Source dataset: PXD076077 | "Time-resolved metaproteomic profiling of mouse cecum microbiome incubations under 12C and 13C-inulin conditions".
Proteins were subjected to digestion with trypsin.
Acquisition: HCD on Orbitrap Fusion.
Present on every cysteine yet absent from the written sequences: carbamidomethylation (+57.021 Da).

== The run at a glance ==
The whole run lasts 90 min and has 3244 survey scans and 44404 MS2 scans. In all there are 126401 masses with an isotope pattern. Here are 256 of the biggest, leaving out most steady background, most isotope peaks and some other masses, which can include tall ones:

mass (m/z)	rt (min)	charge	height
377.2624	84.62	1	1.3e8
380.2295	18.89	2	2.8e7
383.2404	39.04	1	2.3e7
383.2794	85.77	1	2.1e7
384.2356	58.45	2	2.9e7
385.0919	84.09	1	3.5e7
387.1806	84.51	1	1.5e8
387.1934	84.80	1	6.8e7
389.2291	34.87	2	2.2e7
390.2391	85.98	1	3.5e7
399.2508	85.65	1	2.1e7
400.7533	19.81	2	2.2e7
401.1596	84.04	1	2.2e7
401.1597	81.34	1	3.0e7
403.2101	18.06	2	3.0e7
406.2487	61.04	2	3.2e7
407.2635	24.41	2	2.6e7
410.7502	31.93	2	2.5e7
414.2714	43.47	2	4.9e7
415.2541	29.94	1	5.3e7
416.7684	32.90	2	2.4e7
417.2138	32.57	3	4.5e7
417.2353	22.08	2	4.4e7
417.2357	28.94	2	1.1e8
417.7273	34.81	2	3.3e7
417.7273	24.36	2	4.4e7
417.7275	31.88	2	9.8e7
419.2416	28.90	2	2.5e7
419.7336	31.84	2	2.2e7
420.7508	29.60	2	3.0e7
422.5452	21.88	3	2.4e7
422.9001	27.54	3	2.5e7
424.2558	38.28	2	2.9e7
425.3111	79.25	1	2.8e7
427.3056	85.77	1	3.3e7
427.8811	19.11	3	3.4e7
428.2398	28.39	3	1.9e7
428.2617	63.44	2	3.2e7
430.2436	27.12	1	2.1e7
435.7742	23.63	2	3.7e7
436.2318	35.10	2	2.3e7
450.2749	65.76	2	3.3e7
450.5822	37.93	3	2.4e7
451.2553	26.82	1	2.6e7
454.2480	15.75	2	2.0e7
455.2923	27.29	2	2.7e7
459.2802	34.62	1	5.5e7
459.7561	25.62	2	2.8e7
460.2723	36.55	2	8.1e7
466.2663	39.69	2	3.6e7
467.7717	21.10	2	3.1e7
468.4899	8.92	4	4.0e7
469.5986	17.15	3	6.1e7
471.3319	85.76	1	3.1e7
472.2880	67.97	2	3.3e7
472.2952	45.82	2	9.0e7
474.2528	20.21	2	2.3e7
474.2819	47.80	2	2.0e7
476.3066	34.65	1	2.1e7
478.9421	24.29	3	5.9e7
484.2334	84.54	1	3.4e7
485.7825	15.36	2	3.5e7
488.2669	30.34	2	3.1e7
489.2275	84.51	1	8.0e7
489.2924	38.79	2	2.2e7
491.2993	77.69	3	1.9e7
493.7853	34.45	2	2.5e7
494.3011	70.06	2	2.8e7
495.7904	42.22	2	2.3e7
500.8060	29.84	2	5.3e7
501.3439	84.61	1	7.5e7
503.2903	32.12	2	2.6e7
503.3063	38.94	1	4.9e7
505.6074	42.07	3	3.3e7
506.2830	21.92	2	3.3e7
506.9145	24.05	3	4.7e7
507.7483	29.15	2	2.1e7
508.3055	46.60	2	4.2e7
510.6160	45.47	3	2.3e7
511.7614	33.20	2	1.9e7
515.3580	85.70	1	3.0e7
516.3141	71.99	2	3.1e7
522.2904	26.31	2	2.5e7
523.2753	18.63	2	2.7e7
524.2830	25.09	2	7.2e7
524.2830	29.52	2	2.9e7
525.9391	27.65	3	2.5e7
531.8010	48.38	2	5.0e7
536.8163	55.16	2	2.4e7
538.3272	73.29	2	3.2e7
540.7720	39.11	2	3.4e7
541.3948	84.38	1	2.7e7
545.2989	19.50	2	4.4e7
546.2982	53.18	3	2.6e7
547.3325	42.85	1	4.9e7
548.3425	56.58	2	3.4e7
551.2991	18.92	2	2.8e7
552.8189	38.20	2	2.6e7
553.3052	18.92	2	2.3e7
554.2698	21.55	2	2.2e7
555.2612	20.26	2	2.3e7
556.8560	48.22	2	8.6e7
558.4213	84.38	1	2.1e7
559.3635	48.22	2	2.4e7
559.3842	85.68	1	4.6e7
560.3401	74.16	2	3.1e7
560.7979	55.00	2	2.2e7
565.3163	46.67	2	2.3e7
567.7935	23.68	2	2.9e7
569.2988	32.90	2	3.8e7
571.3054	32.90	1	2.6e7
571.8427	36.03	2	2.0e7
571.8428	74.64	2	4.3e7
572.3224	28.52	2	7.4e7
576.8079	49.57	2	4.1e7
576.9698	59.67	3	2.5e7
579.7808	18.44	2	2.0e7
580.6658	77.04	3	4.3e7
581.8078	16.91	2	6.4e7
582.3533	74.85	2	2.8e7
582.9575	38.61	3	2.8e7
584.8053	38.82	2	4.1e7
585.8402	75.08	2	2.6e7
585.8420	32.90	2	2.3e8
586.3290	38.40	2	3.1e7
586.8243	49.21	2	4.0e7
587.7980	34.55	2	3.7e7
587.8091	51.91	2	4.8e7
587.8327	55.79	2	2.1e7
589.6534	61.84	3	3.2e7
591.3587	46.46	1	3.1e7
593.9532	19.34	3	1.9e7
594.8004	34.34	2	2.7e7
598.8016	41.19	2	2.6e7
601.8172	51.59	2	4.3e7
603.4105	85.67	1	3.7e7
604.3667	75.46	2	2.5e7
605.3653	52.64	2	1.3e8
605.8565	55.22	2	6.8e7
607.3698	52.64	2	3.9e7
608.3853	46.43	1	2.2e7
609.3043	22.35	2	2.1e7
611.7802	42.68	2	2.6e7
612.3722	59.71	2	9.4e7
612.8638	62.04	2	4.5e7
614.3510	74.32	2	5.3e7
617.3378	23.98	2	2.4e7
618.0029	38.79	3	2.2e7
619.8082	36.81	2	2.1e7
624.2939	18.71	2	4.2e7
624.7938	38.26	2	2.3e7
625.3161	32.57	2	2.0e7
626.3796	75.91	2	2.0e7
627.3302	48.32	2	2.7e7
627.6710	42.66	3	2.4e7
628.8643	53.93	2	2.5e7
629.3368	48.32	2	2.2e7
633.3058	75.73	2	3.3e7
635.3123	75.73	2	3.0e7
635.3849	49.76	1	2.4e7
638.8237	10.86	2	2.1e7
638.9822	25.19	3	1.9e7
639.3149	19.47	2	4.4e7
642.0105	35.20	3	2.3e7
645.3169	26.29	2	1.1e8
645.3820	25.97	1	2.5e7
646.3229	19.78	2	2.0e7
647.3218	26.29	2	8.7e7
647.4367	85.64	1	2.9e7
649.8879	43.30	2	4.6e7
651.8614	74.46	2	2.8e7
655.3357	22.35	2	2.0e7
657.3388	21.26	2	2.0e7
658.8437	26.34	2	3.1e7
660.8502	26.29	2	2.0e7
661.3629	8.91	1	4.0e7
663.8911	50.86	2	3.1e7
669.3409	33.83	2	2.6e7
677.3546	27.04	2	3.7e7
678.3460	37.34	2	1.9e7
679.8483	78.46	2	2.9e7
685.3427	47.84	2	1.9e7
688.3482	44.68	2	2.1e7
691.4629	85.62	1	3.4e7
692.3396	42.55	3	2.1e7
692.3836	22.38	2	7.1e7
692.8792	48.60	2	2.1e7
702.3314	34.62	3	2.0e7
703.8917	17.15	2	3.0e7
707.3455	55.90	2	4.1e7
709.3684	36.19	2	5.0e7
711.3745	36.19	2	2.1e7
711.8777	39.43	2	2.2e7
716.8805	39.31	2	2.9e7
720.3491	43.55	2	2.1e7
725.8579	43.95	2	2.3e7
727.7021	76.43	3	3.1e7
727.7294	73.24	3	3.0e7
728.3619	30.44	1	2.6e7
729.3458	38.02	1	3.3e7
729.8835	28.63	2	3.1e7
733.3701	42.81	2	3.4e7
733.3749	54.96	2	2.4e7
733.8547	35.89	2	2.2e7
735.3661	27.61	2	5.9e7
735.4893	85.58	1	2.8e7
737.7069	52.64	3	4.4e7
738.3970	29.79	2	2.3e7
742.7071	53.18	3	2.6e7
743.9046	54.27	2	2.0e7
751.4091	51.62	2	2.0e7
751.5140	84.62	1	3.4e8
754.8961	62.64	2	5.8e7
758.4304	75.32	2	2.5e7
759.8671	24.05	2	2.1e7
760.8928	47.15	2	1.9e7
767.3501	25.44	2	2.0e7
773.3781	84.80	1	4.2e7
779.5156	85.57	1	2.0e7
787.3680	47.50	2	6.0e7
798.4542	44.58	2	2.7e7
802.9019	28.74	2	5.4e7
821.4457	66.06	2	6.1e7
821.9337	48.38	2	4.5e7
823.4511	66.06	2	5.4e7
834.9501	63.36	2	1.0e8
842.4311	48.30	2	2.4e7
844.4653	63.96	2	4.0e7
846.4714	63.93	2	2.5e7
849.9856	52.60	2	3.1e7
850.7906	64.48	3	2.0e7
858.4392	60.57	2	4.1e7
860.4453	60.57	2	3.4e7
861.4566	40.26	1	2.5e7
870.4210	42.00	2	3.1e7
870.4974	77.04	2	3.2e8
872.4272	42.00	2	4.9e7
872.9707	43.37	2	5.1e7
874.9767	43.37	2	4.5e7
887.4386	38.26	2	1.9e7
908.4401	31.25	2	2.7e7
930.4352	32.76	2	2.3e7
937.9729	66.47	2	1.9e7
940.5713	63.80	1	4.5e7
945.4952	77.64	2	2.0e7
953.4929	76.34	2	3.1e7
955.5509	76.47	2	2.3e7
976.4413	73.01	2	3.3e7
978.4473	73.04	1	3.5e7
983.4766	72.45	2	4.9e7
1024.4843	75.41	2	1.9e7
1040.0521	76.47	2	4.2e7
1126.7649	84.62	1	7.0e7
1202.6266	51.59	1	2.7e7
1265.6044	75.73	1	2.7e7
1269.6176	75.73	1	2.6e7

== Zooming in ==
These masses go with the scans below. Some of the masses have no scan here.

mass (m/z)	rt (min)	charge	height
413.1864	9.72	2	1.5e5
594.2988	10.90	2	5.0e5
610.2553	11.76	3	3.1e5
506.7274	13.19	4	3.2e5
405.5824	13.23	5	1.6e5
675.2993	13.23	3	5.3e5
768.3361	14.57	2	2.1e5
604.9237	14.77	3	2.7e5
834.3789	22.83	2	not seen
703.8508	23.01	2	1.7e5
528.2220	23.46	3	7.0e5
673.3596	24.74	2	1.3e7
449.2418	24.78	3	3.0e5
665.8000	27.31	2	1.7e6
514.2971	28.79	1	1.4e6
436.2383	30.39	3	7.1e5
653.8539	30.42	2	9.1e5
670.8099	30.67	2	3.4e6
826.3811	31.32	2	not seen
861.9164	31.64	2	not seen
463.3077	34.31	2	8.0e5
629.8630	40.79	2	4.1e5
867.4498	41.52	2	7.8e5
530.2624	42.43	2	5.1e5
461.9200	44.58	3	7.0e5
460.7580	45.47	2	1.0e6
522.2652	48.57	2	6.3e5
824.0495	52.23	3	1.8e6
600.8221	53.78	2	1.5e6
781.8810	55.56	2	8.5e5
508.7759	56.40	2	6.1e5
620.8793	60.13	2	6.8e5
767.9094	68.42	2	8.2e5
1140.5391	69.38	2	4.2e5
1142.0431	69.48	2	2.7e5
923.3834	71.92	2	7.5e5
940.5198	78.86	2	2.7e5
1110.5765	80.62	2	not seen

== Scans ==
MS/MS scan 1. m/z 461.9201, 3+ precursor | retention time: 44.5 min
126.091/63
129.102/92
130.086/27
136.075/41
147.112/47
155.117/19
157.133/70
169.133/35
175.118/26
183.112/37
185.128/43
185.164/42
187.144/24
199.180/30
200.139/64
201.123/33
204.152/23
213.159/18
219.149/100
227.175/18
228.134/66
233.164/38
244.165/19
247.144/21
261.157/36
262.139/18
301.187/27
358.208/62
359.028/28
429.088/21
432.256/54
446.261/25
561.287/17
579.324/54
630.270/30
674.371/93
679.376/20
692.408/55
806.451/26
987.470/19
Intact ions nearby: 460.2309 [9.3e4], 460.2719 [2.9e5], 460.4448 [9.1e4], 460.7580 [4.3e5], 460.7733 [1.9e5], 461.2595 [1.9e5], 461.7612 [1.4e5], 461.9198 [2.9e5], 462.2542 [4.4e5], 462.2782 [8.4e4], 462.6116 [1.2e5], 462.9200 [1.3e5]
Sequences that fit:
* IALVMDHFVPNK (confidence 0.90)
Fragment ions: 147.112 (y1 +K); 261.157 (y2 +N); 358.208 (y3 +P); 987.470 (y8); 185.128 (b2 +IA); 129.102 (y1-H2O); 130.086 (y1-NH3); 157.133 (a2)

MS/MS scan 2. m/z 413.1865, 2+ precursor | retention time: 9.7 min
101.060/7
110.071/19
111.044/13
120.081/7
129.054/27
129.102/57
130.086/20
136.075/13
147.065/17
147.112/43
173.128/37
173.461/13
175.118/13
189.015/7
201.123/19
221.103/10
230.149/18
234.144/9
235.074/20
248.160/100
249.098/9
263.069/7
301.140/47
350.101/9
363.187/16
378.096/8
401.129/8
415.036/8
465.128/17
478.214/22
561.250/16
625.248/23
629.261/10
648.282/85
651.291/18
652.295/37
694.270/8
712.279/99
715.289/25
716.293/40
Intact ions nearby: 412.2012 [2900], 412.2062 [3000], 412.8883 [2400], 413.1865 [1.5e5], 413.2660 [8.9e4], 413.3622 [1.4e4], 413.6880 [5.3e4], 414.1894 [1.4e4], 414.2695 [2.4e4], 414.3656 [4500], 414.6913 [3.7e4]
Sequences that fit:
* ISM(ox)DDTK (confidence 0.99)
Fragment ions: 147.112 (y1 +K); 248.160 (y2 +T); 363.187 (y3 +D); 478.214 (y4 +D); 625.248 (y5 +M(ox)); 712.279 (y6 +S); 201.123 (b2 +IS); 129.102 (y1-H2O); 130.086 (y1-NH3); 230.149 (y2-H2O); 561.250 (y5-CH4SO); 648.282 (y6-CH4SO); 694.270 (y6-H2O); 173.128 (a2); 235.074 (int(SM(ox))); 263.069 (int(M(ox)D)); 350.101 (int(SM(ox)D)); 378.096 (int(M(ox)DD)); 465.128 (int(SM(ox)DD))

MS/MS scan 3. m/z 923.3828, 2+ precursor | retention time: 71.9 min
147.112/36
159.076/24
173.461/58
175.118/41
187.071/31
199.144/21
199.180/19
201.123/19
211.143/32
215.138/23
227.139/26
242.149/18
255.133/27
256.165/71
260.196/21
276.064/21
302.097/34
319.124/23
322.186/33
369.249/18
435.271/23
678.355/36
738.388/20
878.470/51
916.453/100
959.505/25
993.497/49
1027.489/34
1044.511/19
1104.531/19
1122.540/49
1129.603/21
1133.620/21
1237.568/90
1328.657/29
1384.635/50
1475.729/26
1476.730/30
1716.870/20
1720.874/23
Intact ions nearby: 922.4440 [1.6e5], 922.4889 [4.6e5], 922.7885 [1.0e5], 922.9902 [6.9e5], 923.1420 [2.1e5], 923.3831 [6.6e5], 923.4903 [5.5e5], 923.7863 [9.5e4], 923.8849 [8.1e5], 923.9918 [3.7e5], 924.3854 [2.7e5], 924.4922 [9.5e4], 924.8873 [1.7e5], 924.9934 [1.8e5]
Sequences that fit:
* DADCFDEDSINEIFR (confidence 0.99)
Fragment ions: 175.118 (y1 +R); 322.186 (y2 +F); 435.271 (y3 +I); 678.355 (y5 +NE); 878.470 (y7 +SI); 993.497 (y8 +D); 1122.540 (y9 +E); 1237.568 (y10 +D); 1384.635 (y11 +F); 187.071 (b2 +DA); 302.097 (b3 +D); 1104.531 (y9-H2O); 159.076 (a2)

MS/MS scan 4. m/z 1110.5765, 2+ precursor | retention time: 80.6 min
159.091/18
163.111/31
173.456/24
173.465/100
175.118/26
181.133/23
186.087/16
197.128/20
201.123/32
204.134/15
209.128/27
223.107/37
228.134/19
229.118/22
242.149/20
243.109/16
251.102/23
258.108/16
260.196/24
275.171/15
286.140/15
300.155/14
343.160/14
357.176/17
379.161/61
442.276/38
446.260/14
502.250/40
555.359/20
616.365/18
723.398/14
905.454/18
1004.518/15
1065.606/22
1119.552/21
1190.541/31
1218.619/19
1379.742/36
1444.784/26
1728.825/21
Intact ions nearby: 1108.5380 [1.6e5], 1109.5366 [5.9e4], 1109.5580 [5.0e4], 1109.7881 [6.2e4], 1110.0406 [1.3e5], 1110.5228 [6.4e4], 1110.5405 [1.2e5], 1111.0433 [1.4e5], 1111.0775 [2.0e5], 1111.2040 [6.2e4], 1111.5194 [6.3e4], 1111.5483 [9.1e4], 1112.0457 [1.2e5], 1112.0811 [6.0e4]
Sequences that fit:
* NAGLQEDIWQYFTVLPGIR (confidence 0.90)
Fragment ions: 175.118 (y1 +R); 442.276 (y4 +PGI); 555.359 (y5 +L); 1065.606 (y9); 1379.742 (y11 +WQ); 186.087 (b2 +NA); 243.109 (b3 +G); 159.091 (imm. W)

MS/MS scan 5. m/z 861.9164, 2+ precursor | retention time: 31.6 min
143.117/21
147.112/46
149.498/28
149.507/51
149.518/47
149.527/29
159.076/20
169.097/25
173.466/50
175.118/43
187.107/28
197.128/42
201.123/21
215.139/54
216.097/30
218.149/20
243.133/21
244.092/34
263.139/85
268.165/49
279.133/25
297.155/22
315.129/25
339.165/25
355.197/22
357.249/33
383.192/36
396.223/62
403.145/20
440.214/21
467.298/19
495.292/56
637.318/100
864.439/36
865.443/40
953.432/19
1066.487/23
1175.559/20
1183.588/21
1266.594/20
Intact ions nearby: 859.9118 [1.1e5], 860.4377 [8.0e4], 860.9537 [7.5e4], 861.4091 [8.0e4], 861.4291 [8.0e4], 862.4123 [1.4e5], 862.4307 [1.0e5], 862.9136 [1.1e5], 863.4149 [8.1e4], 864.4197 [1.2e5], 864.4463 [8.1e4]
Sequences that fit:
* ELNTSLDNGLSDNEAK as its M+3 isotope (confidence 0.60)
* something else (confidence 0.40)
Fragment ions: 147.112 (y1 +K); 218.149 (y2 +A); 1175.559 (y11); 243.133 (b2 +EL); 201.123 (y2-NH3); 339.165 (b3-H2O); 440.214 (b4-H2O); 215.139 (a2)

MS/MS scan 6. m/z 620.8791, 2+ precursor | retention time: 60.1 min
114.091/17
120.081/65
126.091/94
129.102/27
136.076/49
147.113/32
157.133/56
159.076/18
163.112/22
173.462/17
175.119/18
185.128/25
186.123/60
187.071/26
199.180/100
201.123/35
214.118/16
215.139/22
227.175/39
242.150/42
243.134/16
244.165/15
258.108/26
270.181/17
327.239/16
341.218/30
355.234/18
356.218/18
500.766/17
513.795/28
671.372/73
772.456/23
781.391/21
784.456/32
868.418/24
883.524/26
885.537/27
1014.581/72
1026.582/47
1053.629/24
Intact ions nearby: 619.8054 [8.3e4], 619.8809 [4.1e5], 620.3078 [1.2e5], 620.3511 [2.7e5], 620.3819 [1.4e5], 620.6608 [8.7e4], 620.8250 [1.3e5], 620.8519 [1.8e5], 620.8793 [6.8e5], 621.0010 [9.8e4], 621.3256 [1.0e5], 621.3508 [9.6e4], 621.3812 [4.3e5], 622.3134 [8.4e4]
Sequences that fit:
* LIELVNVALEK (confidence 0.90)
Fragment ions: 147.113 (y1 +K); 772.456 (y7); 885.537 (y8 +L); 1014.581 (y9 +E); 227.175 (b2 +LI); 356.218 (b3 +E); 129.102 (y1-H2O); 199.180 (a2)

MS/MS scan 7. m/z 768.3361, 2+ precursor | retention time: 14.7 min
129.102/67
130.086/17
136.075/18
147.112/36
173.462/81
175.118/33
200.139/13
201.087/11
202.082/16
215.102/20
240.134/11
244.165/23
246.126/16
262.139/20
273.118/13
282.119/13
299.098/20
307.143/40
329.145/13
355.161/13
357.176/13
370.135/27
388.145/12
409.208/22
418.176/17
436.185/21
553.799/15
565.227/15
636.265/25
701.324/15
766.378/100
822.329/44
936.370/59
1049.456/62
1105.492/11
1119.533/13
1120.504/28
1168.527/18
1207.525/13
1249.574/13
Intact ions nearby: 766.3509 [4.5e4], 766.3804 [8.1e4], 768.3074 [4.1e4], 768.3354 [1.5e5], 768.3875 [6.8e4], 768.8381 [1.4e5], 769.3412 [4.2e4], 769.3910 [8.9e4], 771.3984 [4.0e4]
Sequences that fit:
* VDNSALNGEAEECK (confidence 0.99)
Fragment ions: 147.112 (y1 +K); 307.143 (y2 +C); 436.185 (y3 +E); 565.227 (y4 +E); 636.265 (y5 +A); 822.329 (y7 +GE); 936.370 (y8 +N); 1049.456 (y9 +L); 1207.525 (y11 +SA); 215.102 (b2 +VD); 329.145 (b3 +N); 129.102 (y1-H2O); 130.086 (y1-NH3); 418.176 (y3-H2O); 273.118 (int(NSA)); 388.145 (int(DNSA))

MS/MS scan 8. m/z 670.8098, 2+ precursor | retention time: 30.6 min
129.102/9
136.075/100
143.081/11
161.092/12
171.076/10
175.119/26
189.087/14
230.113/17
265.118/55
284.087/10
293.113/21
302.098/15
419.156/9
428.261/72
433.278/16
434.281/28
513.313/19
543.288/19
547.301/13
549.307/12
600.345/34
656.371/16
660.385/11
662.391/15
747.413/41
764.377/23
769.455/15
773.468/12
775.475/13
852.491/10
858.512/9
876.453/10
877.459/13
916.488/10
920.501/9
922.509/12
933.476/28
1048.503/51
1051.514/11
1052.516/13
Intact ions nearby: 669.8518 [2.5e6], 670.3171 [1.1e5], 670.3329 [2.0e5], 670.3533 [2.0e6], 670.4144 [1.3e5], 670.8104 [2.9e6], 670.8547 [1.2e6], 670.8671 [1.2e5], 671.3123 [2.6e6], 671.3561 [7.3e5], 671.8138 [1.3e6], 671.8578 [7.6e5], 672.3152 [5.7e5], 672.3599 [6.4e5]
Sequences that fit:
* YEDGEFSGPIAR (confidence 0.99)
Fragment ions: 175.119 (y1 +R); 513.313 (y5); 600.345 (y6 +S); 747.413 (y7 +F); 876.453 (y8 +E); 933.476 (y9 +G); 1048.503 (y10 +D); 293.113 (b2 +YE); 265.118 (a2); 284.087 (int(EDG-H2O)); 302.098 (int(EDG)); 136.075 (imm. Y)

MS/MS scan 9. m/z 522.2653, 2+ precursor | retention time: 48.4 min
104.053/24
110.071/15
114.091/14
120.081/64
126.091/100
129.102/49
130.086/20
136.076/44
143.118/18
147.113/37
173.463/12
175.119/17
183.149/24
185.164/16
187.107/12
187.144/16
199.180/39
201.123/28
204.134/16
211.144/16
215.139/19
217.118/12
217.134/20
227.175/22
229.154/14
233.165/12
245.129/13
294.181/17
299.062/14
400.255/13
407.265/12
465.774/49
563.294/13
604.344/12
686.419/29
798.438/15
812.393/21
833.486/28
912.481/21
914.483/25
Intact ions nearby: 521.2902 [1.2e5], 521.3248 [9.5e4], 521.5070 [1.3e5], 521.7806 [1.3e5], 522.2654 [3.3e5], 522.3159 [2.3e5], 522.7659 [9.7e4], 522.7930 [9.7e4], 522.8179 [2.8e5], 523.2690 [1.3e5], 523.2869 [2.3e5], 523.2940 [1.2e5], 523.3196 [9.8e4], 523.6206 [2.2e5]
Sequences that fit:
* MNDYILFK (confidence 0.80)
* MNDYIIFK (confidence 0.15)
These differ only by I and L, which have the same mass.
Fragment ions for the leading candidate: 147.113 (y1 +K); 294.181 (y2 +F); 407.265 (y3 +L); 798.438 (y6 +DYI); 912.481 (y7 +N); 129.102 (y1-H2O); 130.086 (y1-NH3); 104.053 (imm. M); 120.081 (imm. F); 136.076 (imm. Y)

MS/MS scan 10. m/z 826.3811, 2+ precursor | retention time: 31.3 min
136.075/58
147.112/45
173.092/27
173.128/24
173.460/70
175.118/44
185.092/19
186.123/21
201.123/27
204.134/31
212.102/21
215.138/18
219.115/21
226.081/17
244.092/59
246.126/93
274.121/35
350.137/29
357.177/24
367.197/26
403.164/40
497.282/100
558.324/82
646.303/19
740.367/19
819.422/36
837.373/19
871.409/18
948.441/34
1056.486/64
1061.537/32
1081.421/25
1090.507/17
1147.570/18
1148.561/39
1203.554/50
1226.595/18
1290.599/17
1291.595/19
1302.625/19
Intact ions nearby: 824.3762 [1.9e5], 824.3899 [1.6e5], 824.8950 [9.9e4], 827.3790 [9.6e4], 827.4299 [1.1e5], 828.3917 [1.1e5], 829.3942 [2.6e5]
Sequences that fit:
* TTM(ox)VFGQMNEPPGAR (confidence 0.99)
Fragment ions: 175.118 (y1 +R); 497.282 (y5); 740.367 (y7 +NE); 871.409 (y8 +M); 1056.486 (y10 +GQ); 1203.554 (y11 +F); 1302.625 (y12 +V); 350.137 (b3 +TTM(ox)); 185.092 (b2-H2O)

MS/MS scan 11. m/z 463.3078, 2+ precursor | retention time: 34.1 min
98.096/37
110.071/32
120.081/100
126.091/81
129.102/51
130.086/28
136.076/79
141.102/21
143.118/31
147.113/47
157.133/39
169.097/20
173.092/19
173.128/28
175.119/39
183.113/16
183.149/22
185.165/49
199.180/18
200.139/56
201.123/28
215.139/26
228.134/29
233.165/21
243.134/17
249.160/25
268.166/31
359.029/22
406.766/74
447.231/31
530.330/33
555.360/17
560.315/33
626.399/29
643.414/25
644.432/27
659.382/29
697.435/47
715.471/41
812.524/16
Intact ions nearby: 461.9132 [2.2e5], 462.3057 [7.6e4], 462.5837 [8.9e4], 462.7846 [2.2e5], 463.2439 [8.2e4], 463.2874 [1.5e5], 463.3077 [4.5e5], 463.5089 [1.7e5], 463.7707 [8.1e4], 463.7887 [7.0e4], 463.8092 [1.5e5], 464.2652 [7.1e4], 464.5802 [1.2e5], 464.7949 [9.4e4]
Sequences that fit:
* LPAVVTVVK (confidence 0.98)
Fragment ions: 147.113 (y1 +K); 644.432 (y6); 715.471 (y7 +A); 812.524 (y8 +P); 406.766 (y8^2); 129.102 (y1-H2O); 130.086 (y1-NH3); 215.139 (y4-NH3^2); 183.149 (a2)

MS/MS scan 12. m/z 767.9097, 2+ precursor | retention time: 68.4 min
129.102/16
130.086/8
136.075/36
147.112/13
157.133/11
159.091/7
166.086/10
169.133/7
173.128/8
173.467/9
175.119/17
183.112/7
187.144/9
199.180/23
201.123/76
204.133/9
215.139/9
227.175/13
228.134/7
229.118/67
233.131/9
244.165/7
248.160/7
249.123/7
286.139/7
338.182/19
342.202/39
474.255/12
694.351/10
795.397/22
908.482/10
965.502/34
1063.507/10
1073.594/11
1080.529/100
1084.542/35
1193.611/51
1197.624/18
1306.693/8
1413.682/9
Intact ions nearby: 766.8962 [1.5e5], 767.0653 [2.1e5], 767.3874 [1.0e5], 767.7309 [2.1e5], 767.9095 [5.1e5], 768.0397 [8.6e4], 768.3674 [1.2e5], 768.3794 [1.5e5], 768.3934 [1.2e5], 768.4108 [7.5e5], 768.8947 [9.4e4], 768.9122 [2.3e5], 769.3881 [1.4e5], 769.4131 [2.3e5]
Sequences that fit:
* DIILN(deam)GLTNLEYR (confidence 0.99)
Fragment ions: 175.119 (y1 +R); 338.182 (y2 +Y); 694.351 (y5 +NLE); 795.397 (y6 +T); 908.482 (y7 +L); 965.502 (y8 +G); 1080.529 (y9 +N(deam)); 1193.611 (y10 +L); 1306.693 (y11 +I); 229.118 (b2 +DI); 342.202 (b3 +I); 1197.624 (b11); 1063.507 (y9-NH3); 201.123 (a2); 187.144 (int(LT-CO)); 199.180 (int(II-CO)); 215.139 (int(LT)); 227.175 (int(II)); 228.134 (int(NL)); 286.139 (int(LN(deam)G)); 136.075 (imm. Y)

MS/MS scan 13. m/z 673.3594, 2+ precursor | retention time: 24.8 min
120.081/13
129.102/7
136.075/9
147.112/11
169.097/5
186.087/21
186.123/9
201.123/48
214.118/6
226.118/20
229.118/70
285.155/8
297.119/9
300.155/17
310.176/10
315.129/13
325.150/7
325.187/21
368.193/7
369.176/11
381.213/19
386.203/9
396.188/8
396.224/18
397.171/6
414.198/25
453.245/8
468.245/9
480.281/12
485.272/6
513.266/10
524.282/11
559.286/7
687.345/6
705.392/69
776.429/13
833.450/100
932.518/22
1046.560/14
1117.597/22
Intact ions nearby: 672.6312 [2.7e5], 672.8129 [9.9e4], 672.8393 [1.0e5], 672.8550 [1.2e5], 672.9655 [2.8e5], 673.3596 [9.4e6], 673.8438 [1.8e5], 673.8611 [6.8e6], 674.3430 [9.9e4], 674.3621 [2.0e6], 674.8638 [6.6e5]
Sequences that fit:
* VEANVGAPQVAYK (confidence 0.99)
Fragment ions: 147.112 (y1 +K); 310.176 (y2 +Y); 381.213 (y3 +A); 480.281 (y4 +V); 705.392 (y6 +PQ); 776.429 (y7 +A); 833.450 (y8 +G); 932.518 (y9 +V); 1046.560 (y10 +N); 1117.597 (y11 +A); 229.118 (b2 +VE); 300.155 (b3 +A); 414.198 (b4 +N); 513.266 (b5 +V); 129.102 (y1-H2O); 396.188 (b4-H2O); 397.171 (b4-NH3); 201.123 (a2); 386.203 (a4); 485.272 (a5); 169.097 (int(AP)); 186.087 (int(AN)); 186.123 (int(NV-CO)); 214.118 (int(NV)); 226.118 (int(PQ)); 285.155 (int(ANV)); 297.119 (int(EAN-H2O)); 315.129 (int(EAN)); 325.187 (int(PQV)); 396.224 (int(APQV)); 559.286 (int(PQVAY)); 136.075 (imm. Y)

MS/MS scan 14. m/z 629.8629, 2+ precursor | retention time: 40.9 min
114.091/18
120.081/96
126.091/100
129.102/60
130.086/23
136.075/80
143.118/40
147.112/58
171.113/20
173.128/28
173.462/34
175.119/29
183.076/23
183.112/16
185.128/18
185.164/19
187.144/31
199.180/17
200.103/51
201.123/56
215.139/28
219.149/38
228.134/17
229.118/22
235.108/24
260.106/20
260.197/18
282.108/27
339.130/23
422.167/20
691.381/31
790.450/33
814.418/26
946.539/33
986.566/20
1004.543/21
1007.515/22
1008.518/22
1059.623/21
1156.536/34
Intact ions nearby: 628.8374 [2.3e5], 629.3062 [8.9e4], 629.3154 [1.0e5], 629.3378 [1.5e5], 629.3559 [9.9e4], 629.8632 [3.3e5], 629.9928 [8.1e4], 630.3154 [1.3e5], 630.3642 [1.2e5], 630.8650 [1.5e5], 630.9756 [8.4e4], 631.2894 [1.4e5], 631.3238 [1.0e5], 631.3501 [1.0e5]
Sequences that fit:
* AQIGVVGLAVM(ox)GK (confidence 0.90)
Fragment ions: 147.112 (y1 +K); 691.381 (y7); 790.450 (y8 +V); 946.539 (y10 +GV); 1059.623 (y11 +I); 200.103 (b2 +AQ); 129.102 (y1-H2O); 130.086 (y1-NH3); 183.076 (b2-NH3)

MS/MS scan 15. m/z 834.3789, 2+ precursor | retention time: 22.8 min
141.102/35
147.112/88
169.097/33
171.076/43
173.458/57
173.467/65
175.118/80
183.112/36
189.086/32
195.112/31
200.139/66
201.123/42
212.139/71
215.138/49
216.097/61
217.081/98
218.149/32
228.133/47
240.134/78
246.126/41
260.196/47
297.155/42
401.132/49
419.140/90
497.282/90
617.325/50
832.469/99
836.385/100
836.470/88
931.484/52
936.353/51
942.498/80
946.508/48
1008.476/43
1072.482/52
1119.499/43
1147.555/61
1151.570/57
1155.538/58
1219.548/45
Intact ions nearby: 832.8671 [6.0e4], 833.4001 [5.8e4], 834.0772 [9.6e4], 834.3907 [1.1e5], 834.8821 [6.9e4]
Relative to scan 10, the neutral mass is about 16.00 Da heavier. The peaks in common include that scan's y1 and y5. Moved by the same mass: that scan's y10 to 1072.482, y11 to 1219.548.
Sequences that fit:
* TTM(ox)VFGQM(ox)NEPPGAR (confidence 0.90)
Fragment ions: 175.118 (y1 +R); 497.282 (y5); 1072.482 (y10); 1219.548 (y11 +F)

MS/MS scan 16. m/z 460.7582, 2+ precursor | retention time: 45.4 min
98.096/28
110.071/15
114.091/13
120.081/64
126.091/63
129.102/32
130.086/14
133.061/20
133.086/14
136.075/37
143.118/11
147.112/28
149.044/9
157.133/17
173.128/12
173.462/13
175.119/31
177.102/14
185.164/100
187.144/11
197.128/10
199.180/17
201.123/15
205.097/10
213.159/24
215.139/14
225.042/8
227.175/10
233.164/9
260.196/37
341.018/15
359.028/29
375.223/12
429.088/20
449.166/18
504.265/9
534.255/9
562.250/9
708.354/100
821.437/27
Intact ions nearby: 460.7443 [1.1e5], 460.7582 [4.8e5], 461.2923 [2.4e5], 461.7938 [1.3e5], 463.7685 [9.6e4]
Sequences that fit:
* VLGFEDIK (confidence 0.99)
Fragment ions: 147.112 (y1 +K); 260.196 (y2 +I); 375.223 (y3 +D); 504.265 (y4 +E); 708.354 (y6 +GF); 821.437 (y7 +L); 213.159 (b2 +VL); 129.102 (y1-H2O); 130.086 (y1-NH3); 185.164 (a2); 177.102 (int(GF-CO)); 205.097 (int(GF)); 449.166 (int(GFED)); 120.081 (imm. F)

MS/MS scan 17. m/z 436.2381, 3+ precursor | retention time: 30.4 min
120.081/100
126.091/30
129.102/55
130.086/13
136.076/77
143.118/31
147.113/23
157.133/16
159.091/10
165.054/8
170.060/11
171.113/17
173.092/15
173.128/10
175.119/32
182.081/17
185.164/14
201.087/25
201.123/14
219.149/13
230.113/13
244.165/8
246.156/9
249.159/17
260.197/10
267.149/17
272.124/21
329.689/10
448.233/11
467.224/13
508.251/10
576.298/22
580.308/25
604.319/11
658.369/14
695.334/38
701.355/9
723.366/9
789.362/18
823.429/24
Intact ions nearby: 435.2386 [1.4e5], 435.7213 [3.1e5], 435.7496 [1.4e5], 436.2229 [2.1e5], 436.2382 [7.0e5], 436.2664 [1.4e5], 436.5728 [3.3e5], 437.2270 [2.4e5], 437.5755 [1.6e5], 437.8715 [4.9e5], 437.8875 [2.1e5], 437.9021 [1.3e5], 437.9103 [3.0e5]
Sequences that fit:
* VAEALKDIYER (confidence 0.99)
Fragment ions: 175.119 (y1 +R); 467.224 (y3 +YE); 580.308 (y4 +I); 695.334 (y5 +D); 823.429 (y6 +K); 604.319 (y10^2); 171.113 (b2 +VA); 143.118 (a2); 272.124 (int(AEA)); 136.076 (imm. Y)

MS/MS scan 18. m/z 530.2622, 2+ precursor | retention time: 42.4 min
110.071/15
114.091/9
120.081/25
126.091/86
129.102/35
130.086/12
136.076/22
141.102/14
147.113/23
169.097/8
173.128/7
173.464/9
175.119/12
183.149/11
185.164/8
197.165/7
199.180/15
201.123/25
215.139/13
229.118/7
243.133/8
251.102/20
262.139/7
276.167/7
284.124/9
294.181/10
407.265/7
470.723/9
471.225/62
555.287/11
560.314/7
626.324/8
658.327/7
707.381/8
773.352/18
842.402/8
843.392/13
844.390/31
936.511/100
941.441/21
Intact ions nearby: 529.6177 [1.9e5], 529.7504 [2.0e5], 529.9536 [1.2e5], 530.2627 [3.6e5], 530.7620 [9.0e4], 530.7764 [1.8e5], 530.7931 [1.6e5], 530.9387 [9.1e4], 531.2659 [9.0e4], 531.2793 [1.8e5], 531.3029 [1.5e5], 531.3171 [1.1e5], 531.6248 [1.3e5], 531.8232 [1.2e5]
Sequences that fit:
* M(ox)NDYILFK (confidence 0.75)
* M(ox)NDYIIFK (confidence 0.15)
These differ only by I and L, which have the same mass.
Fragment ions for the leading candidate: 147.113 (y1 +K); 294.181 (y2 +F); 407.265 (y3 +L); 129.102 (y1-H2O); 130.086 (y1-NH3); 120.081 (imm. F); 136.076 (imm. Y)

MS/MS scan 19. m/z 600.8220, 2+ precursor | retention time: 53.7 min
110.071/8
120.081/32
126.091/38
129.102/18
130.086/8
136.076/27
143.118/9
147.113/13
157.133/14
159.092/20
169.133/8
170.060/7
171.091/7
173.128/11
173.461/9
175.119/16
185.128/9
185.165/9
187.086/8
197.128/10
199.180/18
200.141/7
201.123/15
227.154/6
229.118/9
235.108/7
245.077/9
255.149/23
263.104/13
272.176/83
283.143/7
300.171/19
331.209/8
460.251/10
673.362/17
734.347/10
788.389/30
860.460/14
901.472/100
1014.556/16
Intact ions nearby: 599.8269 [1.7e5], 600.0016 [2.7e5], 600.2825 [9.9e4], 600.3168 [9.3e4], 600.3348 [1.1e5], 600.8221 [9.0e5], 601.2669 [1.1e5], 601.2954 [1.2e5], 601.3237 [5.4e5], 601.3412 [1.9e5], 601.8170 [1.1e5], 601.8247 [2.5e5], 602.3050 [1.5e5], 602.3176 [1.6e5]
Sequences that fit:
* WILDNVEGVR (confidence 0.99)
Fragment ions: 175.119 (y1 +R); 331.209 (y3 +GV); 460.251 (y4 +E); 673.362 (y6 +NV); 788.389 (y7 +D); 901.472 (y8 +L); 1014.556 (y9 +I); 300.171 (b2 +WI); 272.176 (a2); 201.123 (int(LD-CO)); 229.118 (int(LD)); 159.092 (imm. W)

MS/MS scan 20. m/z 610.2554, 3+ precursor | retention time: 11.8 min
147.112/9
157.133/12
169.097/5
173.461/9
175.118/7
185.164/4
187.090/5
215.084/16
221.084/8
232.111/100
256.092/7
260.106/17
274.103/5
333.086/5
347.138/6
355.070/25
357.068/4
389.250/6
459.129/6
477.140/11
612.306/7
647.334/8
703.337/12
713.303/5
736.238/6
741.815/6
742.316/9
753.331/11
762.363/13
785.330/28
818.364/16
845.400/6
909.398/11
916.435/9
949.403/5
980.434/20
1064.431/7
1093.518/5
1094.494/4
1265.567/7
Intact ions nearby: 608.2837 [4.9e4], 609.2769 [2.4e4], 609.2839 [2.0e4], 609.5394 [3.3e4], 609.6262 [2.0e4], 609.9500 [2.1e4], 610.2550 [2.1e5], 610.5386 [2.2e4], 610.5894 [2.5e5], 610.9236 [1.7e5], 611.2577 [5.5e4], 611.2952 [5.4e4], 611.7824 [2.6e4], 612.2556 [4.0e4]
Sequences that fit:
* CVSGCGDIAM(ox)DEENKK (confidence 0.99)
Fragment ions: 147.112 (y1 +K); 389.250 (y3 +NK); 647.334 (y5 +EE); 762.363 (y6 +D); 909.398 (y7 +M(ox)); 980.434 (y8 +A); 1093.518 (y9 +I); 1265.567 (y11 +GD); 713.303 (y12^2 +C); 741.815 (y13^2 +G); 785.330 (y14^2 +S); 260.106 (b2 +CV); 347.138 (b3 +S); 736.238 (b7); 845.400 (y7-CH4SO); 916.435 (y8-CH4SO); 753.331 (y14-CH4SO^2); 232.111 (a2); 333.086 (int(CGD)); 742.316 (y13^2 M+1)

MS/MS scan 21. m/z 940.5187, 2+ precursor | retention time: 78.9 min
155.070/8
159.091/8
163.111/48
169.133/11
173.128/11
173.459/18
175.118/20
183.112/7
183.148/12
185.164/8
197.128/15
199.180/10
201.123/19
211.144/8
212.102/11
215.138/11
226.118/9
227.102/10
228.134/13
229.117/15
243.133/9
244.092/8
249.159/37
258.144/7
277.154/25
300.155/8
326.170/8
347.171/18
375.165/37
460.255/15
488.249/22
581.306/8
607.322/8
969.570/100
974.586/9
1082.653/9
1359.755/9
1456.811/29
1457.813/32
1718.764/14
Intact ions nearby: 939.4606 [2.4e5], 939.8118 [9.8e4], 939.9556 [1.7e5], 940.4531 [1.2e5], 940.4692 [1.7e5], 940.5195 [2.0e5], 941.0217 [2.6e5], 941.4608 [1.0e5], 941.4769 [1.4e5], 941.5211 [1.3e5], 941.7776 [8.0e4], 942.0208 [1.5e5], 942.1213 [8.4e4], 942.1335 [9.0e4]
Sequences that fit:
* YIFPGGYIPGLVEIVSR (confidence 0.90)
Fragment ions: 175.118 (y1 +R); 969.570 (y9); 1082.653 (y10 +I); 1359.755 (y13 +GGY); 1456.811 (y14 +P); 277.154 (b2 +YI); 249.159 (a2); 212.102 (int(PGG)); 375.165 (int(PGGY)); 488.249 (int(PGGYI)); 1457.813 (y14 M+1)

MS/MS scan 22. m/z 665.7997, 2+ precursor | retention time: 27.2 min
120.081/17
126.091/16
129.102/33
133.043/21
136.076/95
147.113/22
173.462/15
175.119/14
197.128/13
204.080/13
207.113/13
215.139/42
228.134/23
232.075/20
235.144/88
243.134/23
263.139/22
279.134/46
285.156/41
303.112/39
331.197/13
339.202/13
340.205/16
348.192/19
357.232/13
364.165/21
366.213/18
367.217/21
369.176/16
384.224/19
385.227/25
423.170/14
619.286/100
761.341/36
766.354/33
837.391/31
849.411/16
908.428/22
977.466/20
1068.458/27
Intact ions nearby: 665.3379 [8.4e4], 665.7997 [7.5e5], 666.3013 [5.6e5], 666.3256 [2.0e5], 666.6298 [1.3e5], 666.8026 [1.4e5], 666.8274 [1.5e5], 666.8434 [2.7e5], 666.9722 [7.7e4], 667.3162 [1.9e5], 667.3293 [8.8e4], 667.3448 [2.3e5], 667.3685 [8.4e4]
Sequences that fit:
* YVCAAFPSACGK (confidence 0.99)
Fragment ions: 147.113 (y1 +K); 364.165 (y3 +CG); 619.286 (y6 +PSA); 766.354 (y7 +F); 837.391 (y8 +A); 908.428 (y9 +A); 1068.458 (y10 +C); 263.139 (b2 +YV); 423.170 (b3 +C); 129.102 (y1-H2O); 235.144 (a2); 204.080 (int(CA-CO)); 232.075 (int(CA)); 303.112 (int(CAA)); 120.081 (imm. F); 133.043 (imm. C(cam)); 136.076 (imm. Y)

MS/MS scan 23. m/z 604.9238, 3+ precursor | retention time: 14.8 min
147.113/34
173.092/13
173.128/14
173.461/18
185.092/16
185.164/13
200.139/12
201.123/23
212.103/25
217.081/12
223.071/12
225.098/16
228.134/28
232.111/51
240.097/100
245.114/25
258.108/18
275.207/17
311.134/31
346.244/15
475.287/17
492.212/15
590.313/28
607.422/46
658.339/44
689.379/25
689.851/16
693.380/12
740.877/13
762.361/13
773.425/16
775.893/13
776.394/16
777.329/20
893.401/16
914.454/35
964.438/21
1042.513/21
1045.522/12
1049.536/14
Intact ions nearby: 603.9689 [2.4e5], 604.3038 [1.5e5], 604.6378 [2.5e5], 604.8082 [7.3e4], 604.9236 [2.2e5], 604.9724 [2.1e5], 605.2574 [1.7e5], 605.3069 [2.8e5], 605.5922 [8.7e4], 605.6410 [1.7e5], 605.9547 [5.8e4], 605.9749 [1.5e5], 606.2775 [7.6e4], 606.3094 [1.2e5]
Relative to scan 20, this peptide measures about 15.99 Da lighter. Shared peaks include scan 20's y1 and y6. Moved by the same mass, divided by the ion's charge: scan 20's y7 to 893.401, y8 to 964.438, y14^2 to 777.329.
Sequences that fit:
* CVSGCGDIAMDEENKK (confidence 0.90)
Fragment ions: 147.113 (y1 +K); 275.207 (y2 +K); 762.361 (y6); 893.401 (y7 +M); 964.438 (y8 +A); 777.329 (y14^2); 232.111 (a2)

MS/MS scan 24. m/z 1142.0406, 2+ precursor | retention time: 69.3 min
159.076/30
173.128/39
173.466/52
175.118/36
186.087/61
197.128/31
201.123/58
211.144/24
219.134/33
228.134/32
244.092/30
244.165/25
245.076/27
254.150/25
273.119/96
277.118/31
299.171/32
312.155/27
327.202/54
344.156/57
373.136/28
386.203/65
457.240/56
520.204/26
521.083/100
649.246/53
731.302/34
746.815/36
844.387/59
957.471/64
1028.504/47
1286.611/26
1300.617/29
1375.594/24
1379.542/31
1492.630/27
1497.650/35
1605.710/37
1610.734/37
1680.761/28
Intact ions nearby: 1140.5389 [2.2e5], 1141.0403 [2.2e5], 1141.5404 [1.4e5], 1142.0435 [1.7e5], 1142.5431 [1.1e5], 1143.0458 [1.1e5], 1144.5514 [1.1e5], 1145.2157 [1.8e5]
Sequences that fit:
* AGDEFEPTKCDELLASGQISL as its M+3 isotope (confidence 0.90)
Fragment ions: 219.134 (y2 +SL); 244.092 (b3 +AGD); 373.136 (b4 +E); 520.204 (b5 +F); 649.246 (b6 +E); 1379.542 (b12); 1492.630 (b13 +L); 746.815 (b13^2); 1605.710 (b14 +L); 201.123 (y2-H2O); 273.119 (int(SGQ)); 299.171 (int(GQI)); 327.202 (int(PTK)); 344.156 (int(ASGQ)); 386.203 (int(SGQI)); 731.302 (int(PTKCDE))

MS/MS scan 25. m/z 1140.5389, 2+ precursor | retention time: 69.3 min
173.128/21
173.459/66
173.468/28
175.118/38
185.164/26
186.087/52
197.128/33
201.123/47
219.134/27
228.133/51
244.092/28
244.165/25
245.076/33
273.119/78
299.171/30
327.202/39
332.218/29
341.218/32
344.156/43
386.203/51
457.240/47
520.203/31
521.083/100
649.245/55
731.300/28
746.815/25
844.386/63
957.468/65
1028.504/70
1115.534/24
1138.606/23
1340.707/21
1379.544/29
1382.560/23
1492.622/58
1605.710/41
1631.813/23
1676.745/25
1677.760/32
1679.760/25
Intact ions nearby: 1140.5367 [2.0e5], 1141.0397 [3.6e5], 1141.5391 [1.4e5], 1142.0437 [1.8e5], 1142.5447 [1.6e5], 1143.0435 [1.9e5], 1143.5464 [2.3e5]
Sequences that fit:
* AGDEFEPTKCDELLASGQISL (confidence 0.90)
Fragment ions: 219.134 (y2 +SL); 332.218 (y3 +I); 1631.813 (y15); 244.092 (b3 +AGD); 520.203 (b5 +EF); 649.245 (b6 +E); 1379.544 (b12); 1492.622 (b13 +L); 746.815 (b13^2); 1605.710 (b14 +L); 1676.745 (b15 +A); 201.123 (y2-H2O); 273.119 (int(SGQ)); 299.171 (int(GQI)); 327.202 (int(PTK)); 344.156 (int(ASGQ)); 386.203 (int(SGQI)); 731.300 (int(PTKCDE)); 1677.760 (b15 M+1)

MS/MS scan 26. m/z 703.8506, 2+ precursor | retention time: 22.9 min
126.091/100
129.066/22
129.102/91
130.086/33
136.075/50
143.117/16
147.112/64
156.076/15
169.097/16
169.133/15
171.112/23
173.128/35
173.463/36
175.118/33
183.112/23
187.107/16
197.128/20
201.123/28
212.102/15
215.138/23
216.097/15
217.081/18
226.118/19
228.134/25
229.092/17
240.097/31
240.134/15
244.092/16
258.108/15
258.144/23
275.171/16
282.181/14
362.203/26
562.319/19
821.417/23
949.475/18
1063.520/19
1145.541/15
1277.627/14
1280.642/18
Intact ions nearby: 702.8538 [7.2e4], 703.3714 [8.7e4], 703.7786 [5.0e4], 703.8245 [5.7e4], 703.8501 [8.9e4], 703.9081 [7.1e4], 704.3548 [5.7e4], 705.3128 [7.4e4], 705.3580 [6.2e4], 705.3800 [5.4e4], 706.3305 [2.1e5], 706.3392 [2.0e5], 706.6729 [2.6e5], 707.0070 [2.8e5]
Sequences that fit:
* LSEQQMQSLSQK (confidence 0.99)
Fragment ions: 147.112 (y1 +K); 275.171 (y2 +Q); 362.203 (y3 +S); 562.319 (y5 +SL); 821.417 (y7 +MQ); 949.475 (y8 +Q); 201.123 (b2 +LS); 129.102 (y1-H2O); 130.086 (y1-NH3); 258.144 (y2-NH3); 183.112 (b2-H2O); 173.128 (a2)

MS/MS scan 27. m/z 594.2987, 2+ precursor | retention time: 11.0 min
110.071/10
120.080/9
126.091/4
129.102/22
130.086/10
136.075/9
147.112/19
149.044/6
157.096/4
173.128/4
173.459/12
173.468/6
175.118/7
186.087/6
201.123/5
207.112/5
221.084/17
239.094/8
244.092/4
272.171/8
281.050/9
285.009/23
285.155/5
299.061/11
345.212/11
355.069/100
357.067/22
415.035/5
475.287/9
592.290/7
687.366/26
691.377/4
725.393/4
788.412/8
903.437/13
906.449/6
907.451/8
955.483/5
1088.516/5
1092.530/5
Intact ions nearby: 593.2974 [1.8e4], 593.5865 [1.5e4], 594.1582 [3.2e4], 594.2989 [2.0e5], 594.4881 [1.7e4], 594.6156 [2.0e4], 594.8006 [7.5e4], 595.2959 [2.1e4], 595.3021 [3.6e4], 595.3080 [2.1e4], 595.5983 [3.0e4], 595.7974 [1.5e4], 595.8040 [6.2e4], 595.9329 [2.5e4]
Sequences that fit:
* VGQDTPDTQVK (confidence 0.99)
Fragment ions: 147.112 (y1 +K); 475.287 (y4 +TQV); 687.366 (y6 +PD); 788.412 (y7 +T); 903.437 (y8 +D); 1088.516 (y10 +GQ); 157.096 (b2 +VG); 285.155 (b3 +Q); 130.086 (y1-NH3); 129.102 (a2)

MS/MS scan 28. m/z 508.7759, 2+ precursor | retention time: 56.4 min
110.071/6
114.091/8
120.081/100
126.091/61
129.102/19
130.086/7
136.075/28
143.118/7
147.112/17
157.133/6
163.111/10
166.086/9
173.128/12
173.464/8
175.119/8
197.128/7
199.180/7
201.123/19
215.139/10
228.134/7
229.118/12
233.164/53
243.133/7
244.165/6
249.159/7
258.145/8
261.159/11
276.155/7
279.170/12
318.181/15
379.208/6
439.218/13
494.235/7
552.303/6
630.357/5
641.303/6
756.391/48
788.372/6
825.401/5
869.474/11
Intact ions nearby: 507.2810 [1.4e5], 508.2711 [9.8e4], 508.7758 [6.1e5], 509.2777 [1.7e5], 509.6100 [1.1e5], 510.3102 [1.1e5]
Sequences that fit:
* FLGFLYEK (confidence 0.99)
Fragment ions: 147.112 (y1 +K); 276.155 (y2 +E); 439.218 (y3 +Y); 552.303 (y4 +L); 756.391 (y6 +GF); 869.474 (y7 +L); 261.159 (b2 +FL); 318.181 (b3 +G); 129.102 (y1-H2O); 130.086 (y1-NH3); 258.145 (y2-H2O); 233.164 (a2); 120.081 (imm. F); 136.075 (imm. Y)

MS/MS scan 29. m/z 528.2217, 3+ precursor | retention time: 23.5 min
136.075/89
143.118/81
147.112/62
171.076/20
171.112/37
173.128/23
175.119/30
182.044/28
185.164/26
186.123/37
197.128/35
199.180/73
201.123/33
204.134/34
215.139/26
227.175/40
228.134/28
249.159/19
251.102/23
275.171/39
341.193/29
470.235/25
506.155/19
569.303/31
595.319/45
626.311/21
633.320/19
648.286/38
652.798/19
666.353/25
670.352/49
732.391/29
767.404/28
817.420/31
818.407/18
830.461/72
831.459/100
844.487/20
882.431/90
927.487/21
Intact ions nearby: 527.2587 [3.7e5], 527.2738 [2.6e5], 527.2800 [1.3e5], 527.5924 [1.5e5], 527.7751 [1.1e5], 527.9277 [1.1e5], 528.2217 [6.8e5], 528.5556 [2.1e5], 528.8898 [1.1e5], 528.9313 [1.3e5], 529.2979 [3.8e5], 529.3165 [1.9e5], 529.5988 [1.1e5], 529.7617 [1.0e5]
Sequences that fit:
* DM(ox)QDMEFTVEHGK (confidence 0.70)
* DMQDM(ox)EFTVEHGK (confidence 0.25)
The fragments leave the site open.
Fragment ions for the leading candidate: 147.112 (y1 +K); 204.134 (y2 +G); 341.193 (y3 +H); 470.235 (y4 +E); 569.303 (y5 +V); 670.352 (y6 +T); 817.420 (y7 +F); 506.155 (b4); 186.123 (y2-H2O)

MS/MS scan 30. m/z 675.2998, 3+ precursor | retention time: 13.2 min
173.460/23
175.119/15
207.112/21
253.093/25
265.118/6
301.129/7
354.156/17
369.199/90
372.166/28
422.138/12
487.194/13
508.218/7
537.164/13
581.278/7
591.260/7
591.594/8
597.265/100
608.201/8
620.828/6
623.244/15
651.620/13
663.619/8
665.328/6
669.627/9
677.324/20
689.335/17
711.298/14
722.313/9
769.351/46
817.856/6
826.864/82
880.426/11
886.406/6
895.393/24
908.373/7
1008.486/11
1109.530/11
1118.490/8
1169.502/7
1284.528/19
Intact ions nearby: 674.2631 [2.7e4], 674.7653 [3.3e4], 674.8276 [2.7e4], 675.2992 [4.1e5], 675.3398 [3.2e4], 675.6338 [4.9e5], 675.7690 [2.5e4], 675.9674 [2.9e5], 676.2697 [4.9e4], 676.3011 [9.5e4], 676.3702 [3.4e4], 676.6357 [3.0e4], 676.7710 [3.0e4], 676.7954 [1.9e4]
Sequences that fit:
* AYHDCGYTGYVRPDHGR (confidence 0.90)
Fragment ions: 175.119 (y1 +R); 369.199 (y3 +HG); 581.278 (y5 +PD); 689.335 (y12^2); 769.351 (y13^2 +C); 826.864 (y14^2 +D); 895.393 (y15^2 +H); 597.265 (y15^3); 651.620 (y16^3 +Y); 372.166 (b3 +AYH); 487.194 (b4 +D); 722.313 (b12^2); 817.856 (y14-H2O^2); 354.156 (b3-H2O); 207.112 (a2); 669.627 (precursor-NH3^3); 253.093 (int(HD)); 265.118 (int(YT)); 301.129 (int(YH))

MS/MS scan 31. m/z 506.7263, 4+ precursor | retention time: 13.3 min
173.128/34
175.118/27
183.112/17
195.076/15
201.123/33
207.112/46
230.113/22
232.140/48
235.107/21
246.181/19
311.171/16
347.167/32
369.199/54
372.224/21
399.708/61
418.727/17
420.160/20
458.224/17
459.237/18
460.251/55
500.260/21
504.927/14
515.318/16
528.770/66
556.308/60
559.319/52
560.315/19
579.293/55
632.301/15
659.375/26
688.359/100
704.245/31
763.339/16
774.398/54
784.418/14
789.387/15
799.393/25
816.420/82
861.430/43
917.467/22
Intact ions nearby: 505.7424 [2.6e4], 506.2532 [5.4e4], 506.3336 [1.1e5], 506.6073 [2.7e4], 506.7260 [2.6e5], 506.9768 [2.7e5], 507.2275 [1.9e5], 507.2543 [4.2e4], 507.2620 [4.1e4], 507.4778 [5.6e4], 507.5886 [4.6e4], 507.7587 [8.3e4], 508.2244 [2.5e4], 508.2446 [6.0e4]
Sequences that fit:
* AYHDCGYTGYVRPDHGR (confidence 0.99)
Fragment ions: 175.118 (y1 +R); 232.140 (y2 +G); 369.199 (y3 +H); 418.727 (y7^2); 500.260 (y8^2 +Y); 528.770 (y9^2 +G); 579.293 (y10^2 +T); 235.107 (b2 +AY); 704.245 (b6); 207.112 (a2)

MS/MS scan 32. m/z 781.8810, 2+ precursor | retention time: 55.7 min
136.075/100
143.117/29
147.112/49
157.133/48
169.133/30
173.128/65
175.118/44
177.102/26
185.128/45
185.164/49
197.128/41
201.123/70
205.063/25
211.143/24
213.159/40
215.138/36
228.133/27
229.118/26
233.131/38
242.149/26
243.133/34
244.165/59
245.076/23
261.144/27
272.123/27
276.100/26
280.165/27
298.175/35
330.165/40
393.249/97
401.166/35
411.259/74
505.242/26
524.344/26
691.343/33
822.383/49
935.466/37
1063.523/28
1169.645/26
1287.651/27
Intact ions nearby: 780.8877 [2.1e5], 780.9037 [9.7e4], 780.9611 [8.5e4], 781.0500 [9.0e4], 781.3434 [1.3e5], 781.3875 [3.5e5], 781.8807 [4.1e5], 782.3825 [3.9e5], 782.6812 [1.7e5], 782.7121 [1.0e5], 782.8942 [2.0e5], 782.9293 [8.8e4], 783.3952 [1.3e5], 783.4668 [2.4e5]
Sequences that fit:
* VGDEVQIMGLGADMK (confidence 0.99)
Fragment ions: 147.112 (y1 +K); 691.343 (y7); 822.383 (y8 +M); 935.466 (y9 +I); 1063.523 (y10 +Q); 272.123 (b3 +VGD); 401.166 (b4 +E)

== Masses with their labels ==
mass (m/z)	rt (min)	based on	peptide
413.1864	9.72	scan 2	ISM(ox)DDTK
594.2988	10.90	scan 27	VGQDTPDTQVK
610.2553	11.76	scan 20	CVSGCGDIAM(ox)DEENKK
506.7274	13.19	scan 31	AYHDCGYTGYVRPDHGR
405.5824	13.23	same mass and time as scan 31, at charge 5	AYHDCGYTGYVRPDHGR
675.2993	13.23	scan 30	AYHDCGYTGYVRPDHGR
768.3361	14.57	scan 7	VDNSALNGEAEECK
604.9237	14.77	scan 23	CVSGCGDIAMDEENKK
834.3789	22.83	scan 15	TTM(ox)VFGQM(ox)NEPPGAR
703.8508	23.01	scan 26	LSEQQMQSLSQK
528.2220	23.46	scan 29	DM(ox)QDMEFTVEHGK (site uncertain)
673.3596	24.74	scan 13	VEANVGAPQVAYK
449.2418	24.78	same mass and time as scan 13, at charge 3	VEANVGAPQVAYK
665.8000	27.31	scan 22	YVCAAFPSACGK
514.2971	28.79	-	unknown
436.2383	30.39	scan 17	VAEALKDIYER
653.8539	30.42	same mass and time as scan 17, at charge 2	VAEALKDIYER
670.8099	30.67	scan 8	YEDGEFSGPIAR
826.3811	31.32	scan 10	TTM(ox)VFGQMNEPPGAR
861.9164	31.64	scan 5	ELNTSLDNGLSDNEAK as its M+3 isotope (uncertain)
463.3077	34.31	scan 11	LPAVVTVVK
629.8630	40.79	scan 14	AQIGVVGLAVM(ox)GK
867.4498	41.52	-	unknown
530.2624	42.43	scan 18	M(ox)NDYILFK (I or L uncertain)
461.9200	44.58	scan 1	IALVMDHFVPNK
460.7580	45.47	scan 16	VLGFEDIK
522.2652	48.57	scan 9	MNDYILFK (I or L uncertain)
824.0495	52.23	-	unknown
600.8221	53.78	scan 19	WILDNVEGVR
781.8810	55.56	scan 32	VGDEVQIMGLGADMK
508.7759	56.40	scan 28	FLGFLYEK
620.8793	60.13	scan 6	LIELVNVALEK
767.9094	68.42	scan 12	DIILN(deam)GLTNLEYR
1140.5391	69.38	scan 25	AGDEFEPTKCDELLASGQISL
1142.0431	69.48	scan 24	AGDEFEPTKCDELLASGQISL as its M+3 isotope
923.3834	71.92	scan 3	DADCFDEDSINEIFR
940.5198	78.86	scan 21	YIFPGGYIPGLVEIVSR
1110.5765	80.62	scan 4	NAGLQEDIWQYFTVLPGIR